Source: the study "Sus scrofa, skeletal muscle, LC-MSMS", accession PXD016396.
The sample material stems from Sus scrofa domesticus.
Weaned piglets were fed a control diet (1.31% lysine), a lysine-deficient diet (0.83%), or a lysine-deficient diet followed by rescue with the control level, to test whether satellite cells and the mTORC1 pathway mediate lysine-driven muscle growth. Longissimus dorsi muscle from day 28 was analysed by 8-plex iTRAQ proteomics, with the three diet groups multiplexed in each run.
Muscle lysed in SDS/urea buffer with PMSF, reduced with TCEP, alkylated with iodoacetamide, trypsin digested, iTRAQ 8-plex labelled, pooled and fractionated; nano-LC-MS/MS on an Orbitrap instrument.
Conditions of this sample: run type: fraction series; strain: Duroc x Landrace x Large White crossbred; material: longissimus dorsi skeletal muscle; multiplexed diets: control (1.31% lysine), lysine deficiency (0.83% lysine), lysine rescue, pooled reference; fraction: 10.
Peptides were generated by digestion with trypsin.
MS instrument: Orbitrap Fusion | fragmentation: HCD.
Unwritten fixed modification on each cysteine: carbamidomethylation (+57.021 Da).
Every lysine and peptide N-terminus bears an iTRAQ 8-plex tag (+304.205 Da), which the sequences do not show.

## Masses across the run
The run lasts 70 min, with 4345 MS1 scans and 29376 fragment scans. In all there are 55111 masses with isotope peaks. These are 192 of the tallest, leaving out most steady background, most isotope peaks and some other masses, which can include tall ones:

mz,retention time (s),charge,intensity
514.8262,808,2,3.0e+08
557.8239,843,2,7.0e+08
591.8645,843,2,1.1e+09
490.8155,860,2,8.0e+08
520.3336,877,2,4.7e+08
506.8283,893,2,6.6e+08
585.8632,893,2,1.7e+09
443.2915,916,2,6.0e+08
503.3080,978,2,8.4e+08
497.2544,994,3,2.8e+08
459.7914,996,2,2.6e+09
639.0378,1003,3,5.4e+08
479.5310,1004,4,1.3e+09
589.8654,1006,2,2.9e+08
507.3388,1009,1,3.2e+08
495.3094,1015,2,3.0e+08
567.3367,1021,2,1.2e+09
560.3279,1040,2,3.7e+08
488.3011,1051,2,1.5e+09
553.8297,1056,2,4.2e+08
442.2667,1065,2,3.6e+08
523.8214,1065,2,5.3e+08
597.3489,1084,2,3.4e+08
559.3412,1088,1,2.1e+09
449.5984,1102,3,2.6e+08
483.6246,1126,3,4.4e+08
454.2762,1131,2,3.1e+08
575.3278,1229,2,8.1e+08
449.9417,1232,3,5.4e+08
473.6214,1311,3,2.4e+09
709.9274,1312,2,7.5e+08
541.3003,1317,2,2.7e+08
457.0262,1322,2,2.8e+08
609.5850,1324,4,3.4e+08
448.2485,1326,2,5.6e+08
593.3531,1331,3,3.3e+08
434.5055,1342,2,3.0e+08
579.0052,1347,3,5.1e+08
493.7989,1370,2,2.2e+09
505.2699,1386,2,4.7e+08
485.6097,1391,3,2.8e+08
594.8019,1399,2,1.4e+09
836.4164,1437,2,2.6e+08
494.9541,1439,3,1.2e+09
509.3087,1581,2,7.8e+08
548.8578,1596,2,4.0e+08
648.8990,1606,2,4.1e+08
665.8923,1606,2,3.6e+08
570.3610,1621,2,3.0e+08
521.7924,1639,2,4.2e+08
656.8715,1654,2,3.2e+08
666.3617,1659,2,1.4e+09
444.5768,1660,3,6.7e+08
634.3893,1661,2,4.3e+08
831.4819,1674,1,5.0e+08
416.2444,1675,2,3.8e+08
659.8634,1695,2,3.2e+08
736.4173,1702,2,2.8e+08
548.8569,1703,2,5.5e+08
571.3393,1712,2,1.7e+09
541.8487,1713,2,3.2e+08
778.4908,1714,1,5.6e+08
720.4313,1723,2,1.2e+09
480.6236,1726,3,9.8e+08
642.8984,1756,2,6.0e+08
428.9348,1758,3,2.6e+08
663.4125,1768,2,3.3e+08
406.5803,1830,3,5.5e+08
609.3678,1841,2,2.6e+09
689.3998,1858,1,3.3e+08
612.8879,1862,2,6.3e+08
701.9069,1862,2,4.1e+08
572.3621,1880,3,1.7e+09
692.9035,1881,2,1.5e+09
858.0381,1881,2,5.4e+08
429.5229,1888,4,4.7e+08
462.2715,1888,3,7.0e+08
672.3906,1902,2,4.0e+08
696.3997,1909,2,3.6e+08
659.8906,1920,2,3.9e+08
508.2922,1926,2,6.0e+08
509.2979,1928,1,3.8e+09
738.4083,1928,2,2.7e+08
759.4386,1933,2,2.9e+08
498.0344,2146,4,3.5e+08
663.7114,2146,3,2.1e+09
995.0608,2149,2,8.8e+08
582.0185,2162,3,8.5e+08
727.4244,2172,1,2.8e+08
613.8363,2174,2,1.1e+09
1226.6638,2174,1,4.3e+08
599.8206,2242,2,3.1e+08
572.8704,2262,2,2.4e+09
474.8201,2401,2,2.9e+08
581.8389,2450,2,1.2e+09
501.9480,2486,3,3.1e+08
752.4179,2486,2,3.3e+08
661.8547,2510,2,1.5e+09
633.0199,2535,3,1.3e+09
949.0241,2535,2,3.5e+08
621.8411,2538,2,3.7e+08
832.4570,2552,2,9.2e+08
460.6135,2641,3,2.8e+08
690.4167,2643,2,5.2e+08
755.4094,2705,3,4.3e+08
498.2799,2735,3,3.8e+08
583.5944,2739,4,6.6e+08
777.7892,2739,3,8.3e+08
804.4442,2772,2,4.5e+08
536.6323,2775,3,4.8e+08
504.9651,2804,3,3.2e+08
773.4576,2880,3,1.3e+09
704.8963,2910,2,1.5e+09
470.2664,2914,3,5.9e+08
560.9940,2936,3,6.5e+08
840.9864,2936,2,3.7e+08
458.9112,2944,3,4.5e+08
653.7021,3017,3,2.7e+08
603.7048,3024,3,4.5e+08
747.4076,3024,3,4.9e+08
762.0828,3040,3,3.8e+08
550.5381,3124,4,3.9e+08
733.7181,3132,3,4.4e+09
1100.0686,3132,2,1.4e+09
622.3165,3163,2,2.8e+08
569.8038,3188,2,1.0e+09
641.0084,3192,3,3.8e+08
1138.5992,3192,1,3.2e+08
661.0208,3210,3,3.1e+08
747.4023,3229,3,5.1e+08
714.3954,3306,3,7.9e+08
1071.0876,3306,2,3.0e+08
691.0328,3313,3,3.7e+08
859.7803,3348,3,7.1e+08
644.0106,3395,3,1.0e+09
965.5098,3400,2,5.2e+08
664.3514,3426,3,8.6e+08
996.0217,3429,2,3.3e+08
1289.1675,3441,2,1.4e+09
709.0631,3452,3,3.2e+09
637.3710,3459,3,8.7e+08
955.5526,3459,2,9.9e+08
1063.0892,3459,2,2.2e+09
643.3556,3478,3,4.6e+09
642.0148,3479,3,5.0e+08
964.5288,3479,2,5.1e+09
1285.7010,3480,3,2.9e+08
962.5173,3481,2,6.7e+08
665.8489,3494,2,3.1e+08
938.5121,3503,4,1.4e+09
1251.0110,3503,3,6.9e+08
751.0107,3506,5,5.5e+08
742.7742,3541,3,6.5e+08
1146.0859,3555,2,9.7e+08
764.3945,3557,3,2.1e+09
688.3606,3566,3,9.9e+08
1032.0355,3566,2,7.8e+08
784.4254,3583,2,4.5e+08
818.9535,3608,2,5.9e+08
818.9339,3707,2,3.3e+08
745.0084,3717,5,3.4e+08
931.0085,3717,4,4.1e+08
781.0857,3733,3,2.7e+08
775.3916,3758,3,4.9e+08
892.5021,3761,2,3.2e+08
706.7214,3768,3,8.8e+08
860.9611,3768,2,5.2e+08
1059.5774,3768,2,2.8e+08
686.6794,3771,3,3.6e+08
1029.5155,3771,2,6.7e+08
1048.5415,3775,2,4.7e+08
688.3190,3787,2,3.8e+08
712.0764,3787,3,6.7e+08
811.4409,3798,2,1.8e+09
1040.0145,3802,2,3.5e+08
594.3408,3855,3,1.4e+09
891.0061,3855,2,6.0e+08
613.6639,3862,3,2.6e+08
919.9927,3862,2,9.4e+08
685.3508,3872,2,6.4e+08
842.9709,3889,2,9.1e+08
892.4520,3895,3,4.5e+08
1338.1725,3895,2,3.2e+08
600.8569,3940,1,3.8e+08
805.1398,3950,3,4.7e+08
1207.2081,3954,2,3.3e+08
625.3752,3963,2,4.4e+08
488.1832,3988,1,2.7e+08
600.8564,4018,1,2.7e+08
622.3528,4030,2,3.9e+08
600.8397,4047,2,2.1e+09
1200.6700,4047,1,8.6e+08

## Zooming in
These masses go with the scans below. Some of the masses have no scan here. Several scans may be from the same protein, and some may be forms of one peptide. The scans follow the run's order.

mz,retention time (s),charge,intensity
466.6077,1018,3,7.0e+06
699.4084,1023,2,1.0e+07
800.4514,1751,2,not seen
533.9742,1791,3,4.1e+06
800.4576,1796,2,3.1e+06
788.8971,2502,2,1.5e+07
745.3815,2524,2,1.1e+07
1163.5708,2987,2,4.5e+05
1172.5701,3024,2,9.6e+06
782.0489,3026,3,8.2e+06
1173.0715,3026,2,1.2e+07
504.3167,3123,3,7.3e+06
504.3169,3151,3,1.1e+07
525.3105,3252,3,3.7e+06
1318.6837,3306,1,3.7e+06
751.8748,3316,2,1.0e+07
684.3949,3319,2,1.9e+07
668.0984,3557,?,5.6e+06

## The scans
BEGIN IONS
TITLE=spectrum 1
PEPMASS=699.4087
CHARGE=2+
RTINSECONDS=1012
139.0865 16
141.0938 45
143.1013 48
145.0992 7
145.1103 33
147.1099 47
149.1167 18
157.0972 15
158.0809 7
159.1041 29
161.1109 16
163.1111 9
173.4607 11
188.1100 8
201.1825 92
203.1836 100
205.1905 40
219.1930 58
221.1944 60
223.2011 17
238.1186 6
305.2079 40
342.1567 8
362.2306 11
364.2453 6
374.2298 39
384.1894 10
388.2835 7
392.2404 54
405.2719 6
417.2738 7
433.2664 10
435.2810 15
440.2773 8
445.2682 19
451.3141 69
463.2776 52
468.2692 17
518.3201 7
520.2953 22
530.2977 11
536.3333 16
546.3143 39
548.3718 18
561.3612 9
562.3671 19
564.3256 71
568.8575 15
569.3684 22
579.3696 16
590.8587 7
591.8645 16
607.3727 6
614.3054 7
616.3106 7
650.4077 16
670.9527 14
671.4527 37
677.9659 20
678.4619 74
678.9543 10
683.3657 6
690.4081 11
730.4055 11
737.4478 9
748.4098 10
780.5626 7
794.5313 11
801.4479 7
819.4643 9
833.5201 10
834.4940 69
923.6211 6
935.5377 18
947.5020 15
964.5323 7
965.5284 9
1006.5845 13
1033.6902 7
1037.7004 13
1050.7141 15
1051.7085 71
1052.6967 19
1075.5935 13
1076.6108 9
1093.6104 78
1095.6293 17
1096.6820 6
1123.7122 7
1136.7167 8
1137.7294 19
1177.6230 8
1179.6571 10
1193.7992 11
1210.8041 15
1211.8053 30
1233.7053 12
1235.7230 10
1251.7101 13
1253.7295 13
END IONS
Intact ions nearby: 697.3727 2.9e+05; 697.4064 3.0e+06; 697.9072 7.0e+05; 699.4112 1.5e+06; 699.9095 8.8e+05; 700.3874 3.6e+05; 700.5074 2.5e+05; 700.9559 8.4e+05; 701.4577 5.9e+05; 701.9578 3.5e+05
Top candidate: SATPSAQK
ID confidence: 99%
Source protein: a variant or close relative of Titin (A0A480SN35)
Peak identities:
* 451.3141 = y1
* 579.3696 = y2
* 650.4077 = y3
* 737.4478 = y4
* 834.4940 = y5
* 935.5377 = y6
* 468.2692 = y6²⁺
* 1006.5845 = y7
* 392.2404 = b1
* 463.2776 = b2
* 564.3256 = b3
* 748.4098 = b5
* 947.5020 = b7
* 561.3612 = y2-H2O
* 445.2682 = b2-H2O
* 546.3143 = b3-H2O
* 730.4055 = b5-H2O
* 364.2453 = a1
* 435.2810 = a2
* 536.3333 = a3
* 690.4081 = precursor-H2O²⁺
* 305.2079 = intact tag

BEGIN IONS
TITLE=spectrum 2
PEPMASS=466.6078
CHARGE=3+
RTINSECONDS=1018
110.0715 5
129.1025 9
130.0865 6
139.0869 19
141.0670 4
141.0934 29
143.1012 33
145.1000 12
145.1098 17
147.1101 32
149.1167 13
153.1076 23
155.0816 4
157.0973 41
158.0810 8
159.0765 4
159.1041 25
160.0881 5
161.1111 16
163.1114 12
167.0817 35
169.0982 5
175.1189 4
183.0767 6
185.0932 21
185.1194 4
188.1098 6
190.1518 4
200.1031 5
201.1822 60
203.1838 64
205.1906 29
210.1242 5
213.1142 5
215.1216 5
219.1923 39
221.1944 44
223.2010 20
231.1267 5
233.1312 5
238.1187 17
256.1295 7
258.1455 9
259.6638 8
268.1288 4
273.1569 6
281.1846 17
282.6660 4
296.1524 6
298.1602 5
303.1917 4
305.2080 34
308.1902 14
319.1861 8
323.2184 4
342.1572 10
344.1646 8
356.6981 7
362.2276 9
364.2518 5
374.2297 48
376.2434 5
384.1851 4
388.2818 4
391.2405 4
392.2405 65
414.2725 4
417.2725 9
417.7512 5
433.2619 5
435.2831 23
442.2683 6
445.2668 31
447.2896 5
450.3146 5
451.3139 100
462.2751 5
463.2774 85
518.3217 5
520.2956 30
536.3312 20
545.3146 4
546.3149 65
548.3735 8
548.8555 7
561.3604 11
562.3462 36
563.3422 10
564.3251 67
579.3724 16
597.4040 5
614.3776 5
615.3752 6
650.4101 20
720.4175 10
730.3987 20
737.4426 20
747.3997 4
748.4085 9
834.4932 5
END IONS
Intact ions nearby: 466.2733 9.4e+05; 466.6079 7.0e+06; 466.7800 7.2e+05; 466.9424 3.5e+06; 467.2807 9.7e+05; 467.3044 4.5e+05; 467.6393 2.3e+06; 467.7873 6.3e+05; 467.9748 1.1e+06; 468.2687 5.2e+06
Same neutral mass as scan 1, in a different charge state and at about the same time. The peaks in common include that scan's b2, b3, b5, y1, y2, y3, y4 and y5.
Top candidate: SATPSAQK
ID confidence: 99%
Source protein: a variant or close relative of Titin (A0A480SN35)
Peak identities:
* 451.3139 = y1
* 579.3724 = y2
* 650.4101 = y3
* 737.4426 = y4
* 834.4932 = y5
* 417.7512 = y5²⁺
* 392.2405 = b1
* 463.2774 = b2
* 564.3251 = b3
* 748.4085 = b5
* 561.3604 = y2-H2O
* 562.3462 = y2-NH3
* 720.4175 = y4-NH3
* 445.2668 = b2-H2O
* 546.3149 = b3-H2O
* 730.3987 = b5-H2O
* 364.2518 = a1
* 435.2831 = a2
* 536.3312 = a3
* 238.1187 = internal PSA-H2O
* 256.1295 = internal PSA
* 384.1851 = internal PSAQ
* 305.2080 = intact tag

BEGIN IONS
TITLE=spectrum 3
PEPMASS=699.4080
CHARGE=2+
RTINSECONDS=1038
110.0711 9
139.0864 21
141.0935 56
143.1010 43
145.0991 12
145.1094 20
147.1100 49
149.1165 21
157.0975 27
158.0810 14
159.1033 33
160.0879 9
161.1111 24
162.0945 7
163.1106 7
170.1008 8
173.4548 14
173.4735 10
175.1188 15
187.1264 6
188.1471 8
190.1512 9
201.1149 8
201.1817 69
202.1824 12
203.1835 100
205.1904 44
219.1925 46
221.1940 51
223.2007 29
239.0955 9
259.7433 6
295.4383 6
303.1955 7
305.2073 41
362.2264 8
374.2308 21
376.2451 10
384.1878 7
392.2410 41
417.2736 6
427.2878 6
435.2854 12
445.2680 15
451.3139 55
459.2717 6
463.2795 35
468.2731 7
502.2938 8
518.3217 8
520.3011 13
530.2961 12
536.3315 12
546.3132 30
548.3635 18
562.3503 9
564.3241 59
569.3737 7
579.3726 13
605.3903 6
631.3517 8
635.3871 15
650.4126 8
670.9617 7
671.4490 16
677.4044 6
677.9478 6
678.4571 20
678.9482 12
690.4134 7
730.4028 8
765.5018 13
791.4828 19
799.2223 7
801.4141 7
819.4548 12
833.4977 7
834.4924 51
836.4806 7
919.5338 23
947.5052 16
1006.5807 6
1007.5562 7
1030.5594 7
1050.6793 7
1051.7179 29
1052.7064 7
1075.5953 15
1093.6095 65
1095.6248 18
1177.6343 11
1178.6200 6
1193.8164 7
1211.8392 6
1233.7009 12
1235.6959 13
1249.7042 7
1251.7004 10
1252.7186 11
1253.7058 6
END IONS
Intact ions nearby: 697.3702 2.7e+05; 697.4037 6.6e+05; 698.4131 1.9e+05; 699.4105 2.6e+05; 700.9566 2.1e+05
Same neutral mass as scan 2, at another charge and at about the same time. Shared peaks include scan 2's b1, b2, b3, y1, y2, y3 and y5.
Top candidate: SATPSAQK
ID confidence: 99%
Source protein: a variant or close relative of Titin (A0A480SN35)
Peak identities:
* 451.3139 = y1
* 579.3726 = y2
* 650.4126 = y3
* 834.4924 = y5
* 468.2731 = y6²⁺
* 1006.5807 = y7
* 392.2410 = b1
* 463.2795 = b2
* 564.3241 = b3
* 819.4548 = b6
* 947.5052 = b7
* 562.3503 = y2-NH3
* 459.2717 = y6-H2O²⁺
* 445.2680 = b2-H2O
* 546.3132 = b3-H2O
* 730.4028 = b5-H2O
* 435.2854 = a2
* 536.3315 = a3
* 690.4134 = precursor-H2O²⁺
* 384.1878 = internal PSAQ

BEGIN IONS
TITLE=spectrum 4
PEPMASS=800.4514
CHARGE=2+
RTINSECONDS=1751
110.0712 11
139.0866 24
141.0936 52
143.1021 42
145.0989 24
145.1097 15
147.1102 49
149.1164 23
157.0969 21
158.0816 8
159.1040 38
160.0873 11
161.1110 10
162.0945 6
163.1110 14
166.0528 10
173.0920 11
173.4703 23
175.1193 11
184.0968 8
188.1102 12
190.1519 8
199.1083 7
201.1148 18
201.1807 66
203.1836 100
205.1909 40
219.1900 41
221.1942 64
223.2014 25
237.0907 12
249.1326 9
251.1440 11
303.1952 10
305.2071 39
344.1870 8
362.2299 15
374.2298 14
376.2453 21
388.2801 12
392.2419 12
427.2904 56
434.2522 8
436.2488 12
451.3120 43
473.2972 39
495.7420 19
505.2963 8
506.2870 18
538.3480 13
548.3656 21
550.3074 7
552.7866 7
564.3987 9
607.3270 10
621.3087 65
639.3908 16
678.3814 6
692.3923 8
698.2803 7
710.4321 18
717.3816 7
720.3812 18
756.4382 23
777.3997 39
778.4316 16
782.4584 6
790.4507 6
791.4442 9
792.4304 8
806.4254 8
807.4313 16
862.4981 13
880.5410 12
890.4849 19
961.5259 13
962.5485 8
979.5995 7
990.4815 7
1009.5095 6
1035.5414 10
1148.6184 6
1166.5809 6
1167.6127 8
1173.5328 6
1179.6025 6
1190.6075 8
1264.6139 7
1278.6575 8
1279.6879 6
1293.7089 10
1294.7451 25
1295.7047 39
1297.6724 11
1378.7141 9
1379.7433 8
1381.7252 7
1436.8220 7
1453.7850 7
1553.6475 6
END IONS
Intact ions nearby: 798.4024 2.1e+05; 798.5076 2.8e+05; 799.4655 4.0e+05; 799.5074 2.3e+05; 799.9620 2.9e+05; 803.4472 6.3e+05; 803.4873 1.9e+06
Top candidate: SNDVGIATSK
ID confidence: 90%
Source protein: Titin (A0A480SN35)
Peak identities:
* 451.3120 = y1
* 538.3480 = y2
* 639.3908 = y3
* 710.4321 = y4
* 880.5410 = y6
* 979.5995 = y7
* 392.2419 = b1
* 506.2870 = b2
* 621.3087 = b3
* 720.3812 = b4
* 777.3997 = b5
* 890.4849 = b6
* 961.5259 = b7
* 791.4442 = precursor-H2O²⁺

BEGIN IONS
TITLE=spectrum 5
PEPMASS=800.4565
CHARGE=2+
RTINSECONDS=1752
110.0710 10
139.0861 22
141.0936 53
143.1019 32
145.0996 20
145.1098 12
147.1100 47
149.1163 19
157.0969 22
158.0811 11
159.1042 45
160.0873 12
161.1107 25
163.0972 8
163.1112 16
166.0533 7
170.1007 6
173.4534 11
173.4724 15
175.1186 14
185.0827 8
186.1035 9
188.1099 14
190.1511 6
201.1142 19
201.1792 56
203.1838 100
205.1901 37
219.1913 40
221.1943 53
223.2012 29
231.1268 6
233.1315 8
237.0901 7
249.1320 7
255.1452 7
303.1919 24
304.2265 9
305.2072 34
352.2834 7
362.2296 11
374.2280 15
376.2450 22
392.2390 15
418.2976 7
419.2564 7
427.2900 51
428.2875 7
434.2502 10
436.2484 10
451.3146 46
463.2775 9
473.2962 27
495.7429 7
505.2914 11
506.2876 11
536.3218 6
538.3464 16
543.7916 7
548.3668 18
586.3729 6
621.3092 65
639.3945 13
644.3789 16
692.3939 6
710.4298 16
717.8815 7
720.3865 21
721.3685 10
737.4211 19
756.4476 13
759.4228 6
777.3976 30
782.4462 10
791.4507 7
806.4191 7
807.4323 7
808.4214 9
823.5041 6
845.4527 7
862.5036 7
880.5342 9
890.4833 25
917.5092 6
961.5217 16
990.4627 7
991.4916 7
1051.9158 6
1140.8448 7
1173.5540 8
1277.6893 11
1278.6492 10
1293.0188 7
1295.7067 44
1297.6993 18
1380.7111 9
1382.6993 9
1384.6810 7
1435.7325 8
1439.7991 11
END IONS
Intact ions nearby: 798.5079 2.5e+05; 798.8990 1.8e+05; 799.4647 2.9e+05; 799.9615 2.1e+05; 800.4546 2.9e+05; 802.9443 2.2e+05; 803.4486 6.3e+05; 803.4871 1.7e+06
Same precursor as scan 4 and at about the same time. Recurring here: scan 4's b5, b6, b7, y1, y2, y3, y4 and y6.
Top candidate: SNDVGIATSK
ID confidence: 99%
Source protein: Titin (A0A480SN35)
Peak identities:
* 451.3146 = y1
* 538.3464 = y2
* 639.3945 = y3
* 710.4298 = y4
* 823.5041 = y5
* 880.5342 = y6
* 392.2390 = b1
* 506.2876 = b2
* 621.3092 = b3
* 777.3976 = b5
* 890.4833 = b6
* 961.5217 = b7
* 791.4507 = precursor-H2O²⁺

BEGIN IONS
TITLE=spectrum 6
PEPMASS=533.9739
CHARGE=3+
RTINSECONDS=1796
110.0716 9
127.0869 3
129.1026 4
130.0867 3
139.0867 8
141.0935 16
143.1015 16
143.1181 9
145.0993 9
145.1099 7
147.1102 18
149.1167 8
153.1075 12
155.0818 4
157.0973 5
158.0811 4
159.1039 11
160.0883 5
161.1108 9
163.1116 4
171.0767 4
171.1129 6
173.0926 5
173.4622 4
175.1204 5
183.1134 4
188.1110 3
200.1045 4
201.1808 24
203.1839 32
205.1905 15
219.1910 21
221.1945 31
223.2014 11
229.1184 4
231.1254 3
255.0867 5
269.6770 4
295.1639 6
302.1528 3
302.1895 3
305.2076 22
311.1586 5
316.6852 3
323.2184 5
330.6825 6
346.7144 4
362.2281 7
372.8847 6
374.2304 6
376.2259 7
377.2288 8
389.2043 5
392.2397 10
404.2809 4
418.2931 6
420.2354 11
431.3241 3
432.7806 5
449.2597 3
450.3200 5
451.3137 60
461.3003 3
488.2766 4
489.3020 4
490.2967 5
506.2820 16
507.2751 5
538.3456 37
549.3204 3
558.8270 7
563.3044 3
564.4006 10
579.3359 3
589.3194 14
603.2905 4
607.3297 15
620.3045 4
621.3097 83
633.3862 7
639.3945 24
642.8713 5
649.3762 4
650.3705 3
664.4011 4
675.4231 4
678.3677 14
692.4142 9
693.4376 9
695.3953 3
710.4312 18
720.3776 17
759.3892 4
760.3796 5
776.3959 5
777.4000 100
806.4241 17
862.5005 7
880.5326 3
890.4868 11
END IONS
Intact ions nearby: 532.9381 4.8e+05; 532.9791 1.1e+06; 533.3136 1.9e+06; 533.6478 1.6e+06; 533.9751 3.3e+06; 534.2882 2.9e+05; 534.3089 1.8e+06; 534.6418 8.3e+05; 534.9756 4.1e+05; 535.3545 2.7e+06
Same neutral mass as scan 5, at another charge. Recurring here: that scan's b3, b5, b6, y1, y2, y3, y4 and y6.
Top candidate: SNDVGIATSK
ID confidence: 99%
Source protein: Titin (A0A480SN35)
Peak identities:
* 451.3137 = y1
* 538.3456 = y2
* 269.6770 = y2²⁺
* 639.3945 = y3
* 710.4312 = y4
* 880.5326 = y6
* 392.2397 = b1
* 506.2820 = b2
* 621.3097 = b3
* 720.3776 = b4
* 777.4000 = b5
* 890.4868 = b6
* 692.4142 = y4-H2O
* 346.7144 = y4-H2O²⁺
* 488.2766 = b2-H2O
* 603.2905 = b3-H2O
* 759.3892 = b5-H2O
* 760.3796 = b5-NH3
* 305.2076 = intact tag

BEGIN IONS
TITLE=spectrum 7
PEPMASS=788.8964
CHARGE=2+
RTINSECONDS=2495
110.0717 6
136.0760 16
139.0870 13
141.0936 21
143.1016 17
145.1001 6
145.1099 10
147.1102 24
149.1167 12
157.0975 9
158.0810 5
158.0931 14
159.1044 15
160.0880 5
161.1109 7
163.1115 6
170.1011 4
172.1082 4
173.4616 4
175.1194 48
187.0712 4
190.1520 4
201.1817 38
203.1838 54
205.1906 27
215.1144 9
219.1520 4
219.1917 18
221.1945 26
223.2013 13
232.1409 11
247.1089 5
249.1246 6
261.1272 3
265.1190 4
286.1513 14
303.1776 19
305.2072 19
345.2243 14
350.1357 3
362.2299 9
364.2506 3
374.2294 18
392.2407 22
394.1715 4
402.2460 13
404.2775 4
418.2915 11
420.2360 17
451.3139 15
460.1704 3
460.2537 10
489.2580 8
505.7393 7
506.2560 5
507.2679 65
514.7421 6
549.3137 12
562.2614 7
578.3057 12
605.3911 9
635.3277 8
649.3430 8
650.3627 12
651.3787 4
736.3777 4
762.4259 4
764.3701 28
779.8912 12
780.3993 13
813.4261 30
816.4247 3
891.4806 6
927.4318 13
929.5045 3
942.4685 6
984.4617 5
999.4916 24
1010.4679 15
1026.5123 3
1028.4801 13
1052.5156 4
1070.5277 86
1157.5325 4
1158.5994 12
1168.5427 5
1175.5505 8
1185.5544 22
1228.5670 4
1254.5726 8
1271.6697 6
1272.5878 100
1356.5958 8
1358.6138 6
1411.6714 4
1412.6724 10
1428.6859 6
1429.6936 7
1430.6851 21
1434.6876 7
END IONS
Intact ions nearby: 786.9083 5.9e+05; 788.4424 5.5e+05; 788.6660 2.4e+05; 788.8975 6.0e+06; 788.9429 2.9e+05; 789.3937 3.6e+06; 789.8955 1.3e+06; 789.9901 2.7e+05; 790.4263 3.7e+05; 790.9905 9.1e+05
Top candidate: SDAGEYTFVAGR
ID confidence: 99%
Source protein: a variant or close relative of Titin (A0A480SN35)
Peak identities:
* 175.1194 = y1
* 232.1409 = y2
* 303.1776 = y3
* 402.2460 = y4
* 549.3137 = y5
* 650.3627 = y6
* 813.4261 = y7
* 942.4685 = y8
* 999.4916 = y9
* 1070.5277 = y10
* 1185.5544 = y11
* 392.2407 = b1
* 507.2679 = b2
* 578.3057 = b3
* 635.3277 = b4
* 764.3701 = b5
* 927.4318 = b6
* 1028.4801 = b7
* 1175.5505 = b8
* 158.0931 = y1-NH3
* 215.1144 = y2-NH3
* 286.1513 = y3-NH3
* 1052.5156 = y10-H2O
* 489.2580 = b2-H2O
* 1010.4679 = b7-H2O
* 1157.5325 = b8-H2O
* 364.2506 = a1
* 736.3777 = a5
* 779.8912 = precursor-H2O²⁺
* 187.0712 = internal DA
* 247.1089 = internal YT-H2O
* 249.1246 = internal TF
* 265.1190 = internal YT
* 350.1357 = internal GEY
* 136.0760 = imm Y
* 780.3993 = precursor-H2O²⁺ iso1

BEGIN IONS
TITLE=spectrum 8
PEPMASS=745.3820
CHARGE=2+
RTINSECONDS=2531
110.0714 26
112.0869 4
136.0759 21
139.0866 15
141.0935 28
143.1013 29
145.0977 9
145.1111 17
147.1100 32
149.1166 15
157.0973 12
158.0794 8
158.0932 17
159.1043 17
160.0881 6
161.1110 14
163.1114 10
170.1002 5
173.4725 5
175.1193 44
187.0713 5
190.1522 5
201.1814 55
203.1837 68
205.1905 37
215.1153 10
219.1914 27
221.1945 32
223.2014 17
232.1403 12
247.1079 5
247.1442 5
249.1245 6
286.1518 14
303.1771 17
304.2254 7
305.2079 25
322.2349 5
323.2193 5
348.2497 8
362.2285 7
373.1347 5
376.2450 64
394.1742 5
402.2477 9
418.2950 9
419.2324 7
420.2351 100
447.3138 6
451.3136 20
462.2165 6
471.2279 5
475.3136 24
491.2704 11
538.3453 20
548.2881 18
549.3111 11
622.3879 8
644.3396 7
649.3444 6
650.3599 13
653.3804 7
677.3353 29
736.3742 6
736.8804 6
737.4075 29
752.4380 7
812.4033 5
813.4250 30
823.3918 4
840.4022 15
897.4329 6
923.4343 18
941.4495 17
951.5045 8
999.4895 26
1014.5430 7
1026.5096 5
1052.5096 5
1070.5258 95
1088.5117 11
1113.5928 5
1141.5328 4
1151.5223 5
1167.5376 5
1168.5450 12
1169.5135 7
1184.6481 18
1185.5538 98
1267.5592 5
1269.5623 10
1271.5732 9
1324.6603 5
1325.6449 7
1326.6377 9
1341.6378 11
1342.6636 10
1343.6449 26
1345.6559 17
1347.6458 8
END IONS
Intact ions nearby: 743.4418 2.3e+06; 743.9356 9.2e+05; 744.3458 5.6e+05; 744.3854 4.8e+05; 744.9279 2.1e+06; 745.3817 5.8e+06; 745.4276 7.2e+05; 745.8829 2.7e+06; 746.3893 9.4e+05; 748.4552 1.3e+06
Relative to scan 7, this peptide measures about 87.03 Da lighter. The peaks in common include that scan's y2, y3, y4, y5, y6, y7, y9 and y10. Shifted by that mass: scan 7's b2 to 420.2351 (b1 here), b3 to 491.2704 (b2 here), b4 to 548.2881 (b3 here), b5 to 677.3353 (b4 here), b6 to 840.4022 (b5 here).
Top candidate: DAGEYTFVAGR
ID confidence: 99%
Source protein: a variant or close relative of Titin (A0A480SN35)
Peak identities:
* 175.1193 = y1
* 232.1403 = y2
* 303.1771 = y3
* 402.2477 = y4
* 549.3111 = y5
* 650.3599 = y6
* 813.4250 = y7
* 999.4895 = y9
* 1070.5258 = y10
* 420.2351 = b1
* 491.2704 = b2
* 548.2881 = b3
* 677.3353 = b4
* 840.4022 = b5
* 941.4495 = b6
* 1088.5117 = b7
* 158.0932 = y1-NH3
* 215.1153 = y2-NH3
* 286.1518 = y3-NH3
* 1052.5096 = y10-H2O
* 923.4343 = b6-H2O
* 649.3444 = a4
* 812.4033 = a5
* 736.3742 = precursor-H2O²⁺
* 736.8804 = precursor-NH3²⁺
* 112.0869 = imm R-NH3
* 136.0759 = imm Y

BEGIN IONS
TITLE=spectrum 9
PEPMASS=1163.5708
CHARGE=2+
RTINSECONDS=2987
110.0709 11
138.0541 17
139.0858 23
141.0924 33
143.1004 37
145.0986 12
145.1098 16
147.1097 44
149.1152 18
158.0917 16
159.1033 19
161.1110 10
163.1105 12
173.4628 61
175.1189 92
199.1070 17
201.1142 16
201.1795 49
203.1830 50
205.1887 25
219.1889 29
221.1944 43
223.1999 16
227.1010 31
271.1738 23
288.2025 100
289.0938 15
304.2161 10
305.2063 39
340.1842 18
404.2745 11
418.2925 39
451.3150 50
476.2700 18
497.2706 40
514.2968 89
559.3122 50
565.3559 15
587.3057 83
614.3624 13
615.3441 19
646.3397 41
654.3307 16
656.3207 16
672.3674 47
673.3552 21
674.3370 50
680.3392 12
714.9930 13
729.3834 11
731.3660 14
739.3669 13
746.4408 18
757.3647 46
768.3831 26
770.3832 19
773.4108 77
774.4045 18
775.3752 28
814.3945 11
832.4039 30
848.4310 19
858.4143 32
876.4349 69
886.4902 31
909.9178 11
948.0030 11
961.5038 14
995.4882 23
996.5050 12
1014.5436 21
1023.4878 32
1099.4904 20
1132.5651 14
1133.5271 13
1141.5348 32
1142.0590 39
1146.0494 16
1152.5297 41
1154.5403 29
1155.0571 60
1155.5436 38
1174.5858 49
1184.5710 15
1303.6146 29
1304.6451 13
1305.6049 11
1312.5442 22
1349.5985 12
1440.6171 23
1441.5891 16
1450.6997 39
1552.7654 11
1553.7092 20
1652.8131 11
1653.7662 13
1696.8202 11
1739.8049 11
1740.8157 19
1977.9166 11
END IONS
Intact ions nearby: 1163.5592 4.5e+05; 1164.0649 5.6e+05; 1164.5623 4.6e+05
Top candidate: NGQ[-17.0265]STTFECQITGTPEIR
ID confidence: 60%
Other possibilities: N[-17.0265]GQSTTFECQITGTPEIR - 15%
Source protein: Titin (A0A480SN35), if the peptide is right
Peak identities (best match):
* 175.1189 = y1
* 288.2025 = y2
* 514.2968 = y4
* 615.3441 = y5
* 672.3674 = y6
* 773.4108 = y7
* 886.4902 = y8
* 1014.5436 = y9
* 1174.5858 = y10
* 1303.6146 = y11
* 1450.6997 = y12
* 1652.8131 = y14
* 1739.8049 = y15
* 476.2700 = b2
* 587.3057 = b3
* 674.3370 = b4
* 775.3752 = b5
* 876.4349 = b6
* 1023.4878 = b7
* 1152.5297 = b8
* 1312.5442 = b9
* 1440.6171 = b10
* 1553.7092 = b11
* 158.0917 = y1-NH3
* 271.1738 = y2-NH3
* 497.2706 = y4-NH3
* 656.3207 = b4-H2O
* 757.3647 = b5-H2O
* 858.4143 = b6-H2O
* 559.3122 = a3
* 646.3397 = a4
* 848.4310 = a6
* 1154.5403 = precursor-H2O²⁺
* 1155.0571 = precursor-NH3²⁺
* 199.1070 = internal TP
* 227.1010 = internal PE
* 289.0938 = internal CQ
* 340.1842 = internal PEI
* 1740.8157 = y15 iso1

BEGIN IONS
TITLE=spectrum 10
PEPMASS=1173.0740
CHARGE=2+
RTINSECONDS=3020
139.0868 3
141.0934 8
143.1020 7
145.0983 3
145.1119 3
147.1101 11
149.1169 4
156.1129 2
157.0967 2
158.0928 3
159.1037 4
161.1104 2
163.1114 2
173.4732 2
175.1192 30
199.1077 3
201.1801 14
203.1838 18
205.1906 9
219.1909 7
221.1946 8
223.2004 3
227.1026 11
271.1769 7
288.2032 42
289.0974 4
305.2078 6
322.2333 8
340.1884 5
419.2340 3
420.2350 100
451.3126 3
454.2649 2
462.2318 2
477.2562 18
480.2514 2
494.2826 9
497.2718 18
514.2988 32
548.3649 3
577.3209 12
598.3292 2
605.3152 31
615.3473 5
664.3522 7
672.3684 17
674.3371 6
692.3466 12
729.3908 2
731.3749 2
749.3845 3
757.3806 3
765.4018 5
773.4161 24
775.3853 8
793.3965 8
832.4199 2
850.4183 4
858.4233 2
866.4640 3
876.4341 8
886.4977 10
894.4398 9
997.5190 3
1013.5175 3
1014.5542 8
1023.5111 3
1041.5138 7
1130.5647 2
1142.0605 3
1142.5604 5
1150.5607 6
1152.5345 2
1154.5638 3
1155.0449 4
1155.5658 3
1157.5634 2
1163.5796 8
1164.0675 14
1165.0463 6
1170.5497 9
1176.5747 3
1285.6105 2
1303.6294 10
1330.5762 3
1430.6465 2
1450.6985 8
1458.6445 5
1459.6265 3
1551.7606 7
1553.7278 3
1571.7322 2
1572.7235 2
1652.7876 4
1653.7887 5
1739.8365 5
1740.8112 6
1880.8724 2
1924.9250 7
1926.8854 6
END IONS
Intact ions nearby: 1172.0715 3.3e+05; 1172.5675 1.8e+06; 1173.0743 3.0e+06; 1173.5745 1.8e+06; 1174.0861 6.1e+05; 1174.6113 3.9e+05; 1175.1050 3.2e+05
Top candidate: N[+0.9840]GQSTTFECQITGTPEIR isolated at M+1
ID confidence: 90%
Source protein: Titin (A0A480SN35)
Peak identities:
* 175.1192 = y1
* 288.2032 = y2
* 514.2988 = y4
* 615.3473 = y5
* 672.3684 = y6
* 773.4161 = y7
* 886.4977 = y8
* 1014.5542 = y9
* 1303.6294 = y11
* 1450.6985 = y12
* 1551.7606 = y13
* 1652.7876 = y14
* 1739.8365 = y15
* 1924.9250 = y17
* 420.2350 = b1
* 477.2562 = b2
* 605.3152 = b3
* 692.3466 = b4
* 793.3965 = b5
* 894.4398 = b6
* 1041.5138 = b7
* 1170.5497 = b8
* 1330.5762 = b9
* 1458.6445 = b10
* 1571.7322 = b11
* 158.0928 = y1-NH3
* 271.1769 = y2-NH3
* 497.2718 = y4-NH3
* 598.3292 = y5-NH3
* 997.5190 = y9-NH3
* 1157.5634 = y10-NH3
* 1285.6105 = y11-H2O
* 674.3371 = b4-H2O
* 775.3853 = b5-H2O
* 876.4341 = b6-H2O
* 1023.5111 = b7-H2O
* 1152.5345 = b8-H2O
* 1553.7278 = b11-H2O
* 577.3209 = a3
* 664.3522 = a4
* 765.4018 = a5
* 1013.5175 = a7
* 1142.5604 = a8
* 1430.6465 = a10
* 1163.5796 = precursor-H2O²⁺
* 1164.0675 = precursor-NH3²⁺
* 199.1077 = internal TP
* 227.1026 = internal PE
* 289.0974 = internal CQ
* 340.1884 = internal PEI
* 1572.7235 = b11 iso1
* 1653.7887 = y14 iso1

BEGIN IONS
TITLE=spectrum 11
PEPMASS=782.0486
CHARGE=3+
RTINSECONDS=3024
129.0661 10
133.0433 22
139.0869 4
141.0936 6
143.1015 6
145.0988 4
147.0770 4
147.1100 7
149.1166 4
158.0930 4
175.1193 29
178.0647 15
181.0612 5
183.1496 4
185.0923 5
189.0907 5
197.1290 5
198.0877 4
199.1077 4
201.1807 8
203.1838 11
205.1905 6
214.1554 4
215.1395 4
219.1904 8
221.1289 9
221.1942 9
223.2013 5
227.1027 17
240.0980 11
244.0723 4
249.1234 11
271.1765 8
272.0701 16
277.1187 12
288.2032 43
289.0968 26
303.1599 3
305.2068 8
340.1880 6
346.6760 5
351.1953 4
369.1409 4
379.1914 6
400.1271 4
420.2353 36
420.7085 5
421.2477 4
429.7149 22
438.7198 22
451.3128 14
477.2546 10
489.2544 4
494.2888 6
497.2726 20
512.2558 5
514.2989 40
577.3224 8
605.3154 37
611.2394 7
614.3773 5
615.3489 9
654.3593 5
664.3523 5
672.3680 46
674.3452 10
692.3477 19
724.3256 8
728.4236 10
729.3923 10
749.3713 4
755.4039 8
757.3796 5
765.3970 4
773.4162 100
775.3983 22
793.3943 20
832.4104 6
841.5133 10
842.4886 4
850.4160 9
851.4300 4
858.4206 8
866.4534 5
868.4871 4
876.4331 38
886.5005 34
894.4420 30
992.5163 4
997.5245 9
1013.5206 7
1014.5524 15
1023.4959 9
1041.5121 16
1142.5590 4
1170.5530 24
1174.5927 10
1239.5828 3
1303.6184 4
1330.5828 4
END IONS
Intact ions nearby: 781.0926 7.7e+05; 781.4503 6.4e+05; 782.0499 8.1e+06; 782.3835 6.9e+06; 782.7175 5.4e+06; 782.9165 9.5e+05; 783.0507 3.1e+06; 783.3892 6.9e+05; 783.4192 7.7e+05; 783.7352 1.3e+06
Top candidate: N[+0.9840]GQSTTFECQITGTPEIR
ID confidence: 99%
Source protein: Titin (A0A480SN35)
Peak identities:
* 175.1193 = y1
* 288.2032 = y2
* 514.2989 = y4
* 615.3489 = y5
* 672.3680 = y6
* 773.4162 = y7
* 886.5005 = y8
* 1014.5524 = y9
* 1174.5927 = y10
* 1303.6184 = y11
* 420.2353 = b1
* 477.2546 = b2
* 605.3154 = b3
* 692.3477 = b4
* 793.3943 = b5
* 894.4420 = b6
* 1041.5121 = b7
* 1170.5530 = b8
* 1330.5828 = b9
* 158.0930 = y1-NH3
* 271.1765 = y2-NH3
* 497.2726 = y4-NH3
* 654.3593 = y6-H2O
* 755.4039 = y7-H2O
* 868.4871 = y8-H2O
* 997.5245 = y9-NH3
* 674.3452 = b4-H2O
* 775.3983 = b5-H2O
* 876.4331 = b6-H2O
* 1023.4959 = b7-H2O
* 577.3224 = a3
* 664.3523 = a4
* 765.3970 = a5
* 866.4534 = a6
* 1013.5206 = a7
* 1142.5590 = a8
* 197.1290 = internal IT-H2O
* 199.1077 = internal TP
* 215.1395 = internal IT
* 221.1289 = internal TF-CO
* 227.1027 = internal PE
* 249.1234 = internal TF
* 277.1187 = internal FE
* 289.0968 = internal CQ
* 340.1880 = internal PEI
* 133.0433 = imm C(cam)

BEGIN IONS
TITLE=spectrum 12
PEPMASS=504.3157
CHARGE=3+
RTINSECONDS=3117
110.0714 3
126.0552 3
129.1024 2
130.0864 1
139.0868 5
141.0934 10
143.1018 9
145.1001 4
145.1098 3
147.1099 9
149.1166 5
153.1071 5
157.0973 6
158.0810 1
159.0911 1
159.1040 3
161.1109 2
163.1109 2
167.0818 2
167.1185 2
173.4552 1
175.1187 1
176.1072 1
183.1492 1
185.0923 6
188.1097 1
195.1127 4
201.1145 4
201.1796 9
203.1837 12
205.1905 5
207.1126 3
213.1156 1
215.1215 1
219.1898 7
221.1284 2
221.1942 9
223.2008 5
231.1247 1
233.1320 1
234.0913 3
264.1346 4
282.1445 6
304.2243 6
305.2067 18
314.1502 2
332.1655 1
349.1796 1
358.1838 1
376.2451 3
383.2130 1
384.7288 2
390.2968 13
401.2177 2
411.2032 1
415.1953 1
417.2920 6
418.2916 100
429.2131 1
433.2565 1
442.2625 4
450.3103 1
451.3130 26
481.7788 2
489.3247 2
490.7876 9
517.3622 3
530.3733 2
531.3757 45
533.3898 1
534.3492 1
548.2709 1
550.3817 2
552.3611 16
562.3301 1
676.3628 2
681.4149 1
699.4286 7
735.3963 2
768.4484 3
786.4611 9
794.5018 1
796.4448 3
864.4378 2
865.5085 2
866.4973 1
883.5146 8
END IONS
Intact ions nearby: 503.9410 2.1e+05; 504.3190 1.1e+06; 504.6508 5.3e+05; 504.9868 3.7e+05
Top candidate: LIPPSFTK
ID confidence: 50%
Other possibilities: IIPPSFTK - 50%
Source protein: Titin (A0A480SN35)
Peak identities (best match):
* 451.3130 = y1
* 552.3611 = y2
* 699.4286 = y3
* 786.4611 = y4
* 883.5146 = y5
* 442.2625 = y5²⁺
* 490.7876 = y6²⁺
* 418.2916 = b1
* 531.3757 = b2
* 534.3492 = y2-H2O
* 681.4149 = y3-H2O
* 768.4484 = y4-H2O
* 384.7288 = y4-H2O²⁺
* 865.5085 = y5-H2O
* 866.4973 = y5-NH3
* 433.2565 = y5-H2O²⁺
* 481.7788 = y6-H2O²⁺
* 794.5018 = b5-H2O
* 390.2968 = a1
* 157.0973 = internal PS-CO
* 167.0818 = internal PS-H2O
* 167.1185 = internal PP-CO
* 185.0923 = internal PS
* 195.1127 = internal PP
* 264.1346 = internal PPS-H2O
* 282.1445 = internal PPS
* 429.2131 = internal PPSF

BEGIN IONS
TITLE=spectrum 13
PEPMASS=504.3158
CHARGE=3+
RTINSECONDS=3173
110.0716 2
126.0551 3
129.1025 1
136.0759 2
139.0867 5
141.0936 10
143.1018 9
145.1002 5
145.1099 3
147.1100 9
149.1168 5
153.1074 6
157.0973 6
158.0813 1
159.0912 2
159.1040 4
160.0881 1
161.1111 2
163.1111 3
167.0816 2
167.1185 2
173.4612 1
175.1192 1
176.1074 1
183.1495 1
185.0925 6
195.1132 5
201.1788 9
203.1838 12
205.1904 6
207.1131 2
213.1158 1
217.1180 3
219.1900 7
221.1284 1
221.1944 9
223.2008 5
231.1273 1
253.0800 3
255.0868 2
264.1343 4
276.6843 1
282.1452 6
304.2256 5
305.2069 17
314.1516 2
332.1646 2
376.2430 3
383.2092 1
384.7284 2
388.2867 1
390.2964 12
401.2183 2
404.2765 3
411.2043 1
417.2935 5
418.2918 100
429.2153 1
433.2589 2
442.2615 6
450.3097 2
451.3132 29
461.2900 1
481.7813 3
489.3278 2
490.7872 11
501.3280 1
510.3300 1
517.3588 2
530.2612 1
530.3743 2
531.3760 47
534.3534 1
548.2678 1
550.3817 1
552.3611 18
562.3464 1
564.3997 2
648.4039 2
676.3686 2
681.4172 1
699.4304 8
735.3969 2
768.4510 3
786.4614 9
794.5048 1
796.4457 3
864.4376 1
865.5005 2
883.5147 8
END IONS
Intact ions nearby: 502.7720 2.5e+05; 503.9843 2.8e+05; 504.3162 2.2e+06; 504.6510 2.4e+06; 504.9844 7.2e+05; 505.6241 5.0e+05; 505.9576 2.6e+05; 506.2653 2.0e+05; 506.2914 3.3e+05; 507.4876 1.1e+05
Top candidate: LIPPSFTK
ID confidence: 50%
Other possibilities: IIPPSFTK - 50%
Source protein: Titin (A0A480SN35)
Peak identities (best match):
* 451.3132 = y1
* 552.3611 = y2
* 276.6843 = y2²⁺
* 699.4304 = y3
* 786.4614 = y4
* 883.5147 = y5
* 442.2615 = y5²⁺
* 490.7872 = y6²⁺
* 418.2918 = b1
* 531.3760 = b2
* 534.3534 = y2-H2O
* 681.4172 = y3-H2O
* 768.4510 = y4-H2O
* 384.7284 = y4-H2O²⁺
* 865.5005 = y5-H2O
* 433.2589 = y5-H2O²⁺
* 481.7813 = y6-H2O²⁺
* 794.5048 = b5-H2O
* 390.2964 = a1
* 157.0973 = internal PS-CO
* 167.0816 = internal PS-H2O
* 167.1185 = internal PP-CO
* 185.0925 = internal PS
* 195.1132 = internal PP
* 264.1343 = internal PPS-H2O
* 282.1452 = internal PPS
* 530.2612 = internal PPSFT

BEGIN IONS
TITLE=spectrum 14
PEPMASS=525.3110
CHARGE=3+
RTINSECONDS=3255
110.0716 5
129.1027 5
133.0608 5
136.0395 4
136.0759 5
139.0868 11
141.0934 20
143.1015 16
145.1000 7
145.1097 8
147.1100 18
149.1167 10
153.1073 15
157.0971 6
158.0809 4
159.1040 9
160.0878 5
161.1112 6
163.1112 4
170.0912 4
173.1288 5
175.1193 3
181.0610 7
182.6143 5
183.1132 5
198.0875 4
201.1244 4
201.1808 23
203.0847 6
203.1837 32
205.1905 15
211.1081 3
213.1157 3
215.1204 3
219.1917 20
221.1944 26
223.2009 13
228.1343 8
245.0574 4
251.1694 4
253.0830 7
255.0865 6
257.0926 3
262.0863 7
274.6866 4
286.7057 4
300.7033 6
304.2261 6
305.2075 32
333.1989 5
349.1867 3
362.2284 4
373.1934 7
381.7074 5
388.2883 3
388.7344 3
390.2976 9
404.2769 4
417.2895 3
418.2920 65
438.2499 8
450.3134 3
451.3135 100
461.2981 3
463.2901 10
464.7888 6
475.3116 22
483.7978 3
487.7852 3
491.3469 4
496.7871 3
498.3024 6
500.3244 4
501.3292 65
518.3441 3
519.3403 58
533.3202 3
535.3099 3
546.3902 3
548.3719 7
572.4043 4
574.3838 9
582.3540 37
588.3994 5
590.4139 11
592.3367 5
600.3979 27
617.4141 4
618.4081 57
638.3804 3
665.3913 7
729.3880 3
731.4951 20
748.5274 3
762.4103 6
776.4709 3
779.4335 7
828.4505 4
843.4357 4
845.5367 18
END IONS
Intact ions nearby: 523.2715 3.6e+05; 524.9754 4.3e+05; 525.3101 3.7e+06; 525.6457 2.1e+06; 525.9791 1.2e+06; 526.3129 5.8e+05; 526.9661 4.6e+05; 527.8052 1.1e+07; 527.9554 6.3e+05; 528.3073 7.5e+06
Top candidate: LTVLNM[+15.9949]MK
ID confidence: 99%
Source protein: a variant or close relative of Titin (A0A480SN35)
Peak identities:
* 451.3135 = y1
* 582.3540 = y2
* 729.3880 = y3
* 843.4357 = y4
* 418.2920 = b1
* 519.3403 = b2
* 618.4081 = b3
* 731.4951 = b4
* 845.5367 = b5
* 665.3913 = y3-CH4SO
* 779.4335 = y4-CH4SO
* 501.3292 = b2-H2O
* 600.3979 = b3-H2O
* 390.2976 = a1
* 491.3469 = a2
* 590.4139 = a3
* 228.1343 = internal LN
* 305.2075 = intact tag

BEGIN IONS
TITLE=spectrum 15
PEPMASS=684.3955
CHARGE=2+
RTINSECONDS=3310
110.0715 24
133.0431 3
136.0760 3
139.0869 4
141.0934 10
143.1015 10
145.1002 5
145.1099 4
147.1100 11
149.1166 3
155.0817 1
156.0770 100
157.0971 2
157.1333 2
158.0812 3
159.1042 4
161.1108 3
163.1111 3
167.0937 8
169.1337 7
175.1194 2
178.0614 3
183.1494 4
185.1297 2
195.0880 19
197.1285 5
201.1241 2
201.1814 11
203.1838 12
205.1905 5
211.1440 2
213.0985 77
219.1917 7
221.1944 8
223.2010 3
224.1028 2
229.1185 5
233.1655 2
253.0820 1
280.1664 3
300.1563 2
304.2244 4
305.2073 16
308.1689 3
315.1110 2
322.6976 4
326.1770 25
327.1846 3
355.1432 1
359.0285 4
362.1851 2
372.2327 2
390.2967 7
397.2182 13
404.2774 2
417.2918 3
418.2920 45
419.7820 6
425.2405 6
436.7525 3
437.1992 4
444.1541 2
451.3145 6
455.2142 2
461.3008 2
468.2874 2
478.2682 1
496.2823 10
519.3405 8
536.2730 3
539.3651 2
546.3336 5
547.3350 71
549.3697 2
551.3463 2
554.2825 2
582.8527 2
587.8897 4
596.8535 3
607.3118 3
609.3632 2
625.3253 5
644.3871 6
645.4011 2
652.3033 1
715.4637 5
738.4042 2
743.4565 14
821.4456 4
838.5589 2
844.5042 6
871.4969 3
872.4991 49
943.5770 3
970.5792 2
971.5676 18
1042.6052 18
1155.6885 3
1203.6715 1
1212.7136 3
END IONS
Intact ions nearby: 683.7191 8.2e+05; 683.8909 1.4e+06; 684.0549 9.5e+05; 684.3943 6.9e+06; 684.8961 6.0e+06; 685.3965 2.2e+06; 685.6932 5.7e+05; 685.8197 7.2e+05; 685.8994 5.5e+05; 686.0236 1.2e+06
Top candidate: IEPVEVALGH
ID confidence: 99%
Source protein: a variant or close relative of Titin (A0A480SN35)
Peak identities:
* 156.0770 = y1
* 213.0985 = y2
* 326.1770 = y3
* 397.2182 = y4
* 496.2823 = y5
* 625.3253 = y6
* 821.4456 = y8
* 418.2920 = b1
* 547.3350 = b2
* 644.3871 = b3
* 743.4565 = b4
* 872.4991 = b5
* 971.5676 = b6
* 1042.6052 = b7
* 1155.6885 = b8
* 1212.7136 = b9
* 195.0880 = y2-H2O
* 308.1689 = y3-H2O
* 607.3118 = y6-H2O
* 390.2967 = a1
* 519.3405 = a2
* 715.4637 = a4
* 844.5042 = a5
* 943.5770 = a6
* 169.1337 = internal PV-CO
* 197.1285 = internal PV
* 201.1241 = internal VE-CO
* 229.1185 = internal VE
* 300.1563 = internal EVA
* 425.2405 = internal PVEV
* 455.2142 = internal EPVE
* 110.0715 = imm H

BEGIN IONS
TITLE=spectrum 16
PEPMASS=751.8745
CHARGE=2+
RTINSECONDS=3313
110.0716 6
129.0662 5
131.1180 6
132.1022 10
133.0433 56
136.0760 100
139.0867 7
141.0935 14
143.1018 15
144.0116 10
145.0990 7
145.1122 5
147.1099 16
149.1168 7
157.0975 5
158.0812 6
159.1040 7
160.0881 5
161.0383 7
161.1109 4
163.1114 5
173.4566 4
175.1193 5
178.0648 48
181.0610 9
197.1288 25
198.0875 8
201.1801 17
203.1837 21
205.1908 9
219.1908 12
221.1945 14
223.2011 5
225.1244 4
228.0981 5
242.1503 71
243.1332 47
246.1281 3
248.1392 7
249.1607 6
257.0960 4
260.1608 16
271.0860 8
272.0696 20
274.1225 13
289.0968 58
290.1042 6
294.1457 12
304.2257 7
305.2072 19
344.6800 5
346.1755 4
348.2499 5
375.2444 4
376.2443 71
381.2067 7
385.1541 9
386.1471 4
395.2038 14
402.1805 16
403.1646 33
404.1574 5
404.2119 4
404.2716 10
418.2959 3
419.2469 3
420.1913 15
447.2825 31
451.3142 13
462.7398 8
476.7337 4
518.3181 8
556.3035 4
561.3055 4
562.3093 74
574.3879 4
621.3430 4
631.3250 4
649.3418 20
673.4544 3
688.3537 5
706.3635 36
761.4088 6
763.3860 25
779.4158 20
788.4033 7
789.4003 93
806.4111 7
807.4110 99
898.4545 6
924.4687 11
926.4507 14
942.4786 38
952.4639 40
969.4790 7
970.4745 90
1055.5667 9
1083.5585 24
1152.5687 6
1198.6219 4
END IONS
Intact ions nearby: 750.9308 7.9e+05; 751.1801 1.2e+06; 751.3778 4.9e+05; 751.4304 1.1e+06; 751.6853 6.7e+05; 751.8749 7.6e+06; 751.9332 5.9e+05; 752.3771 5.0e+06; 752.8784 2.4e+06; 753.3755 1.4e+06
Top candidate: AADSGTYICQL
ID confidence: 99%
Source protein: Titin (A0A480SN35)
Peak identities:
* 132.1022 = y1
* 260.1608 = y2
* 420.1913 = y3
* 376.2443 = b1
* 447.2825 = b2
* 562.3093 = b3
* 649.3418 = b4
* 706.3635 = b5
* 807.4110 = b6
* 970.4745 = b7
* 1083.5585 = b8
* 242.1503 = y2-H2O
* 243.1332 = y2-NH3
* 402.1805 = y3-H2O
* 403.1646 = y3-NH3
* 631.3250 = b4-H2O
* 688.3537 = b5-H2O
* 789.4003 = b6-H2O
* 952.4639 = b7-H2O
* 348.2499 = a1
* 779.4158 = a6
* 942.4786 = a7
* 1055.5667 = a8
* 246.1281 = internal IC-CO
* 274.1225 = internal IC
* 289.0968 = internal CQ
* 133.0433 = imm C(cam)
* 136.0760 = imm Y

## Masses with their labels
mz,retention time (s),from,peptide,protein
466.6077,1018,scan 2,SATPSAQK,a variant or close relative of Titin (A0A480SN35)
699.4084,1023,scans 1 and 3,SATPSAQK,a variant or close relative of Titin (A0A480SN35)
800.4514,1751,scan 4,SNDVGIATSK,Titin (A0A480SN35)
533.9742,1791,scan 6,SNDVGIATSK,Titin (A0A480SN35)
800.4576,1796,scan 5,SNDVGIATSK,Titin (A0A480SN35)
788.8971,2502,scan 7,SDAGEYTFVAGR,a variant or close relative of Titin (A0A480SN35)
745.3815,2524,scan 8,DAGEYTFVAGR,a variant or close relative of Titin (A0A480SN35)
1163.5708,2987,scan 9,NGQ[-17.0265]STTFECQITGTPEIR (uncertain),"Titin (A0A480SN35), if the peptide is right"
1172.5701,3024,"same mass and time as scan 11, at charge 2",N[+0.9840]GQSTTFECQITGTPEIR,Titin (A0A480SN35)
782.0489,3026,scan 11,N[+0.9840]GQSTTFECQITGTPEIR,Titin (A0A480SN35)
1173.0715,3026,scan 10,N[+0.9840]GQSTTFECQITGTPEIR isolated at M+1,Titin (A0A480SN35)
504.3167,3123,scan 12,LIPPSFTK (I or L uncertain),Titin (A0A480SN35)
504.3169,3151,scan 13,LIPPSFTK (I or L uncertain),Titin (A0A480SN35)
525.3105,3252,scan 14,LTVLNM[+15.9949]MK,a variant or close relative of Titin (A0A480SN35)
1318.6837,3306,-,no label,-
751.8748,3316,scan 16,AADSGTYICQL,Titin (A0A480SN35)
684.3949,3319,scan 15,IEPVEVALGH,a variant or close relative of Titin (A0A480SN35)
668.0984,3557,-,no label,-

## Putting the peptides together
- Scans 1, 2, 3, 4, 5, 6, 7, 8, 10, 11, 12, 13, 14, 15 and 16: 9 peptides of Titin (A0A480SN35) or of its close relatives. Scan 9 may belong here too.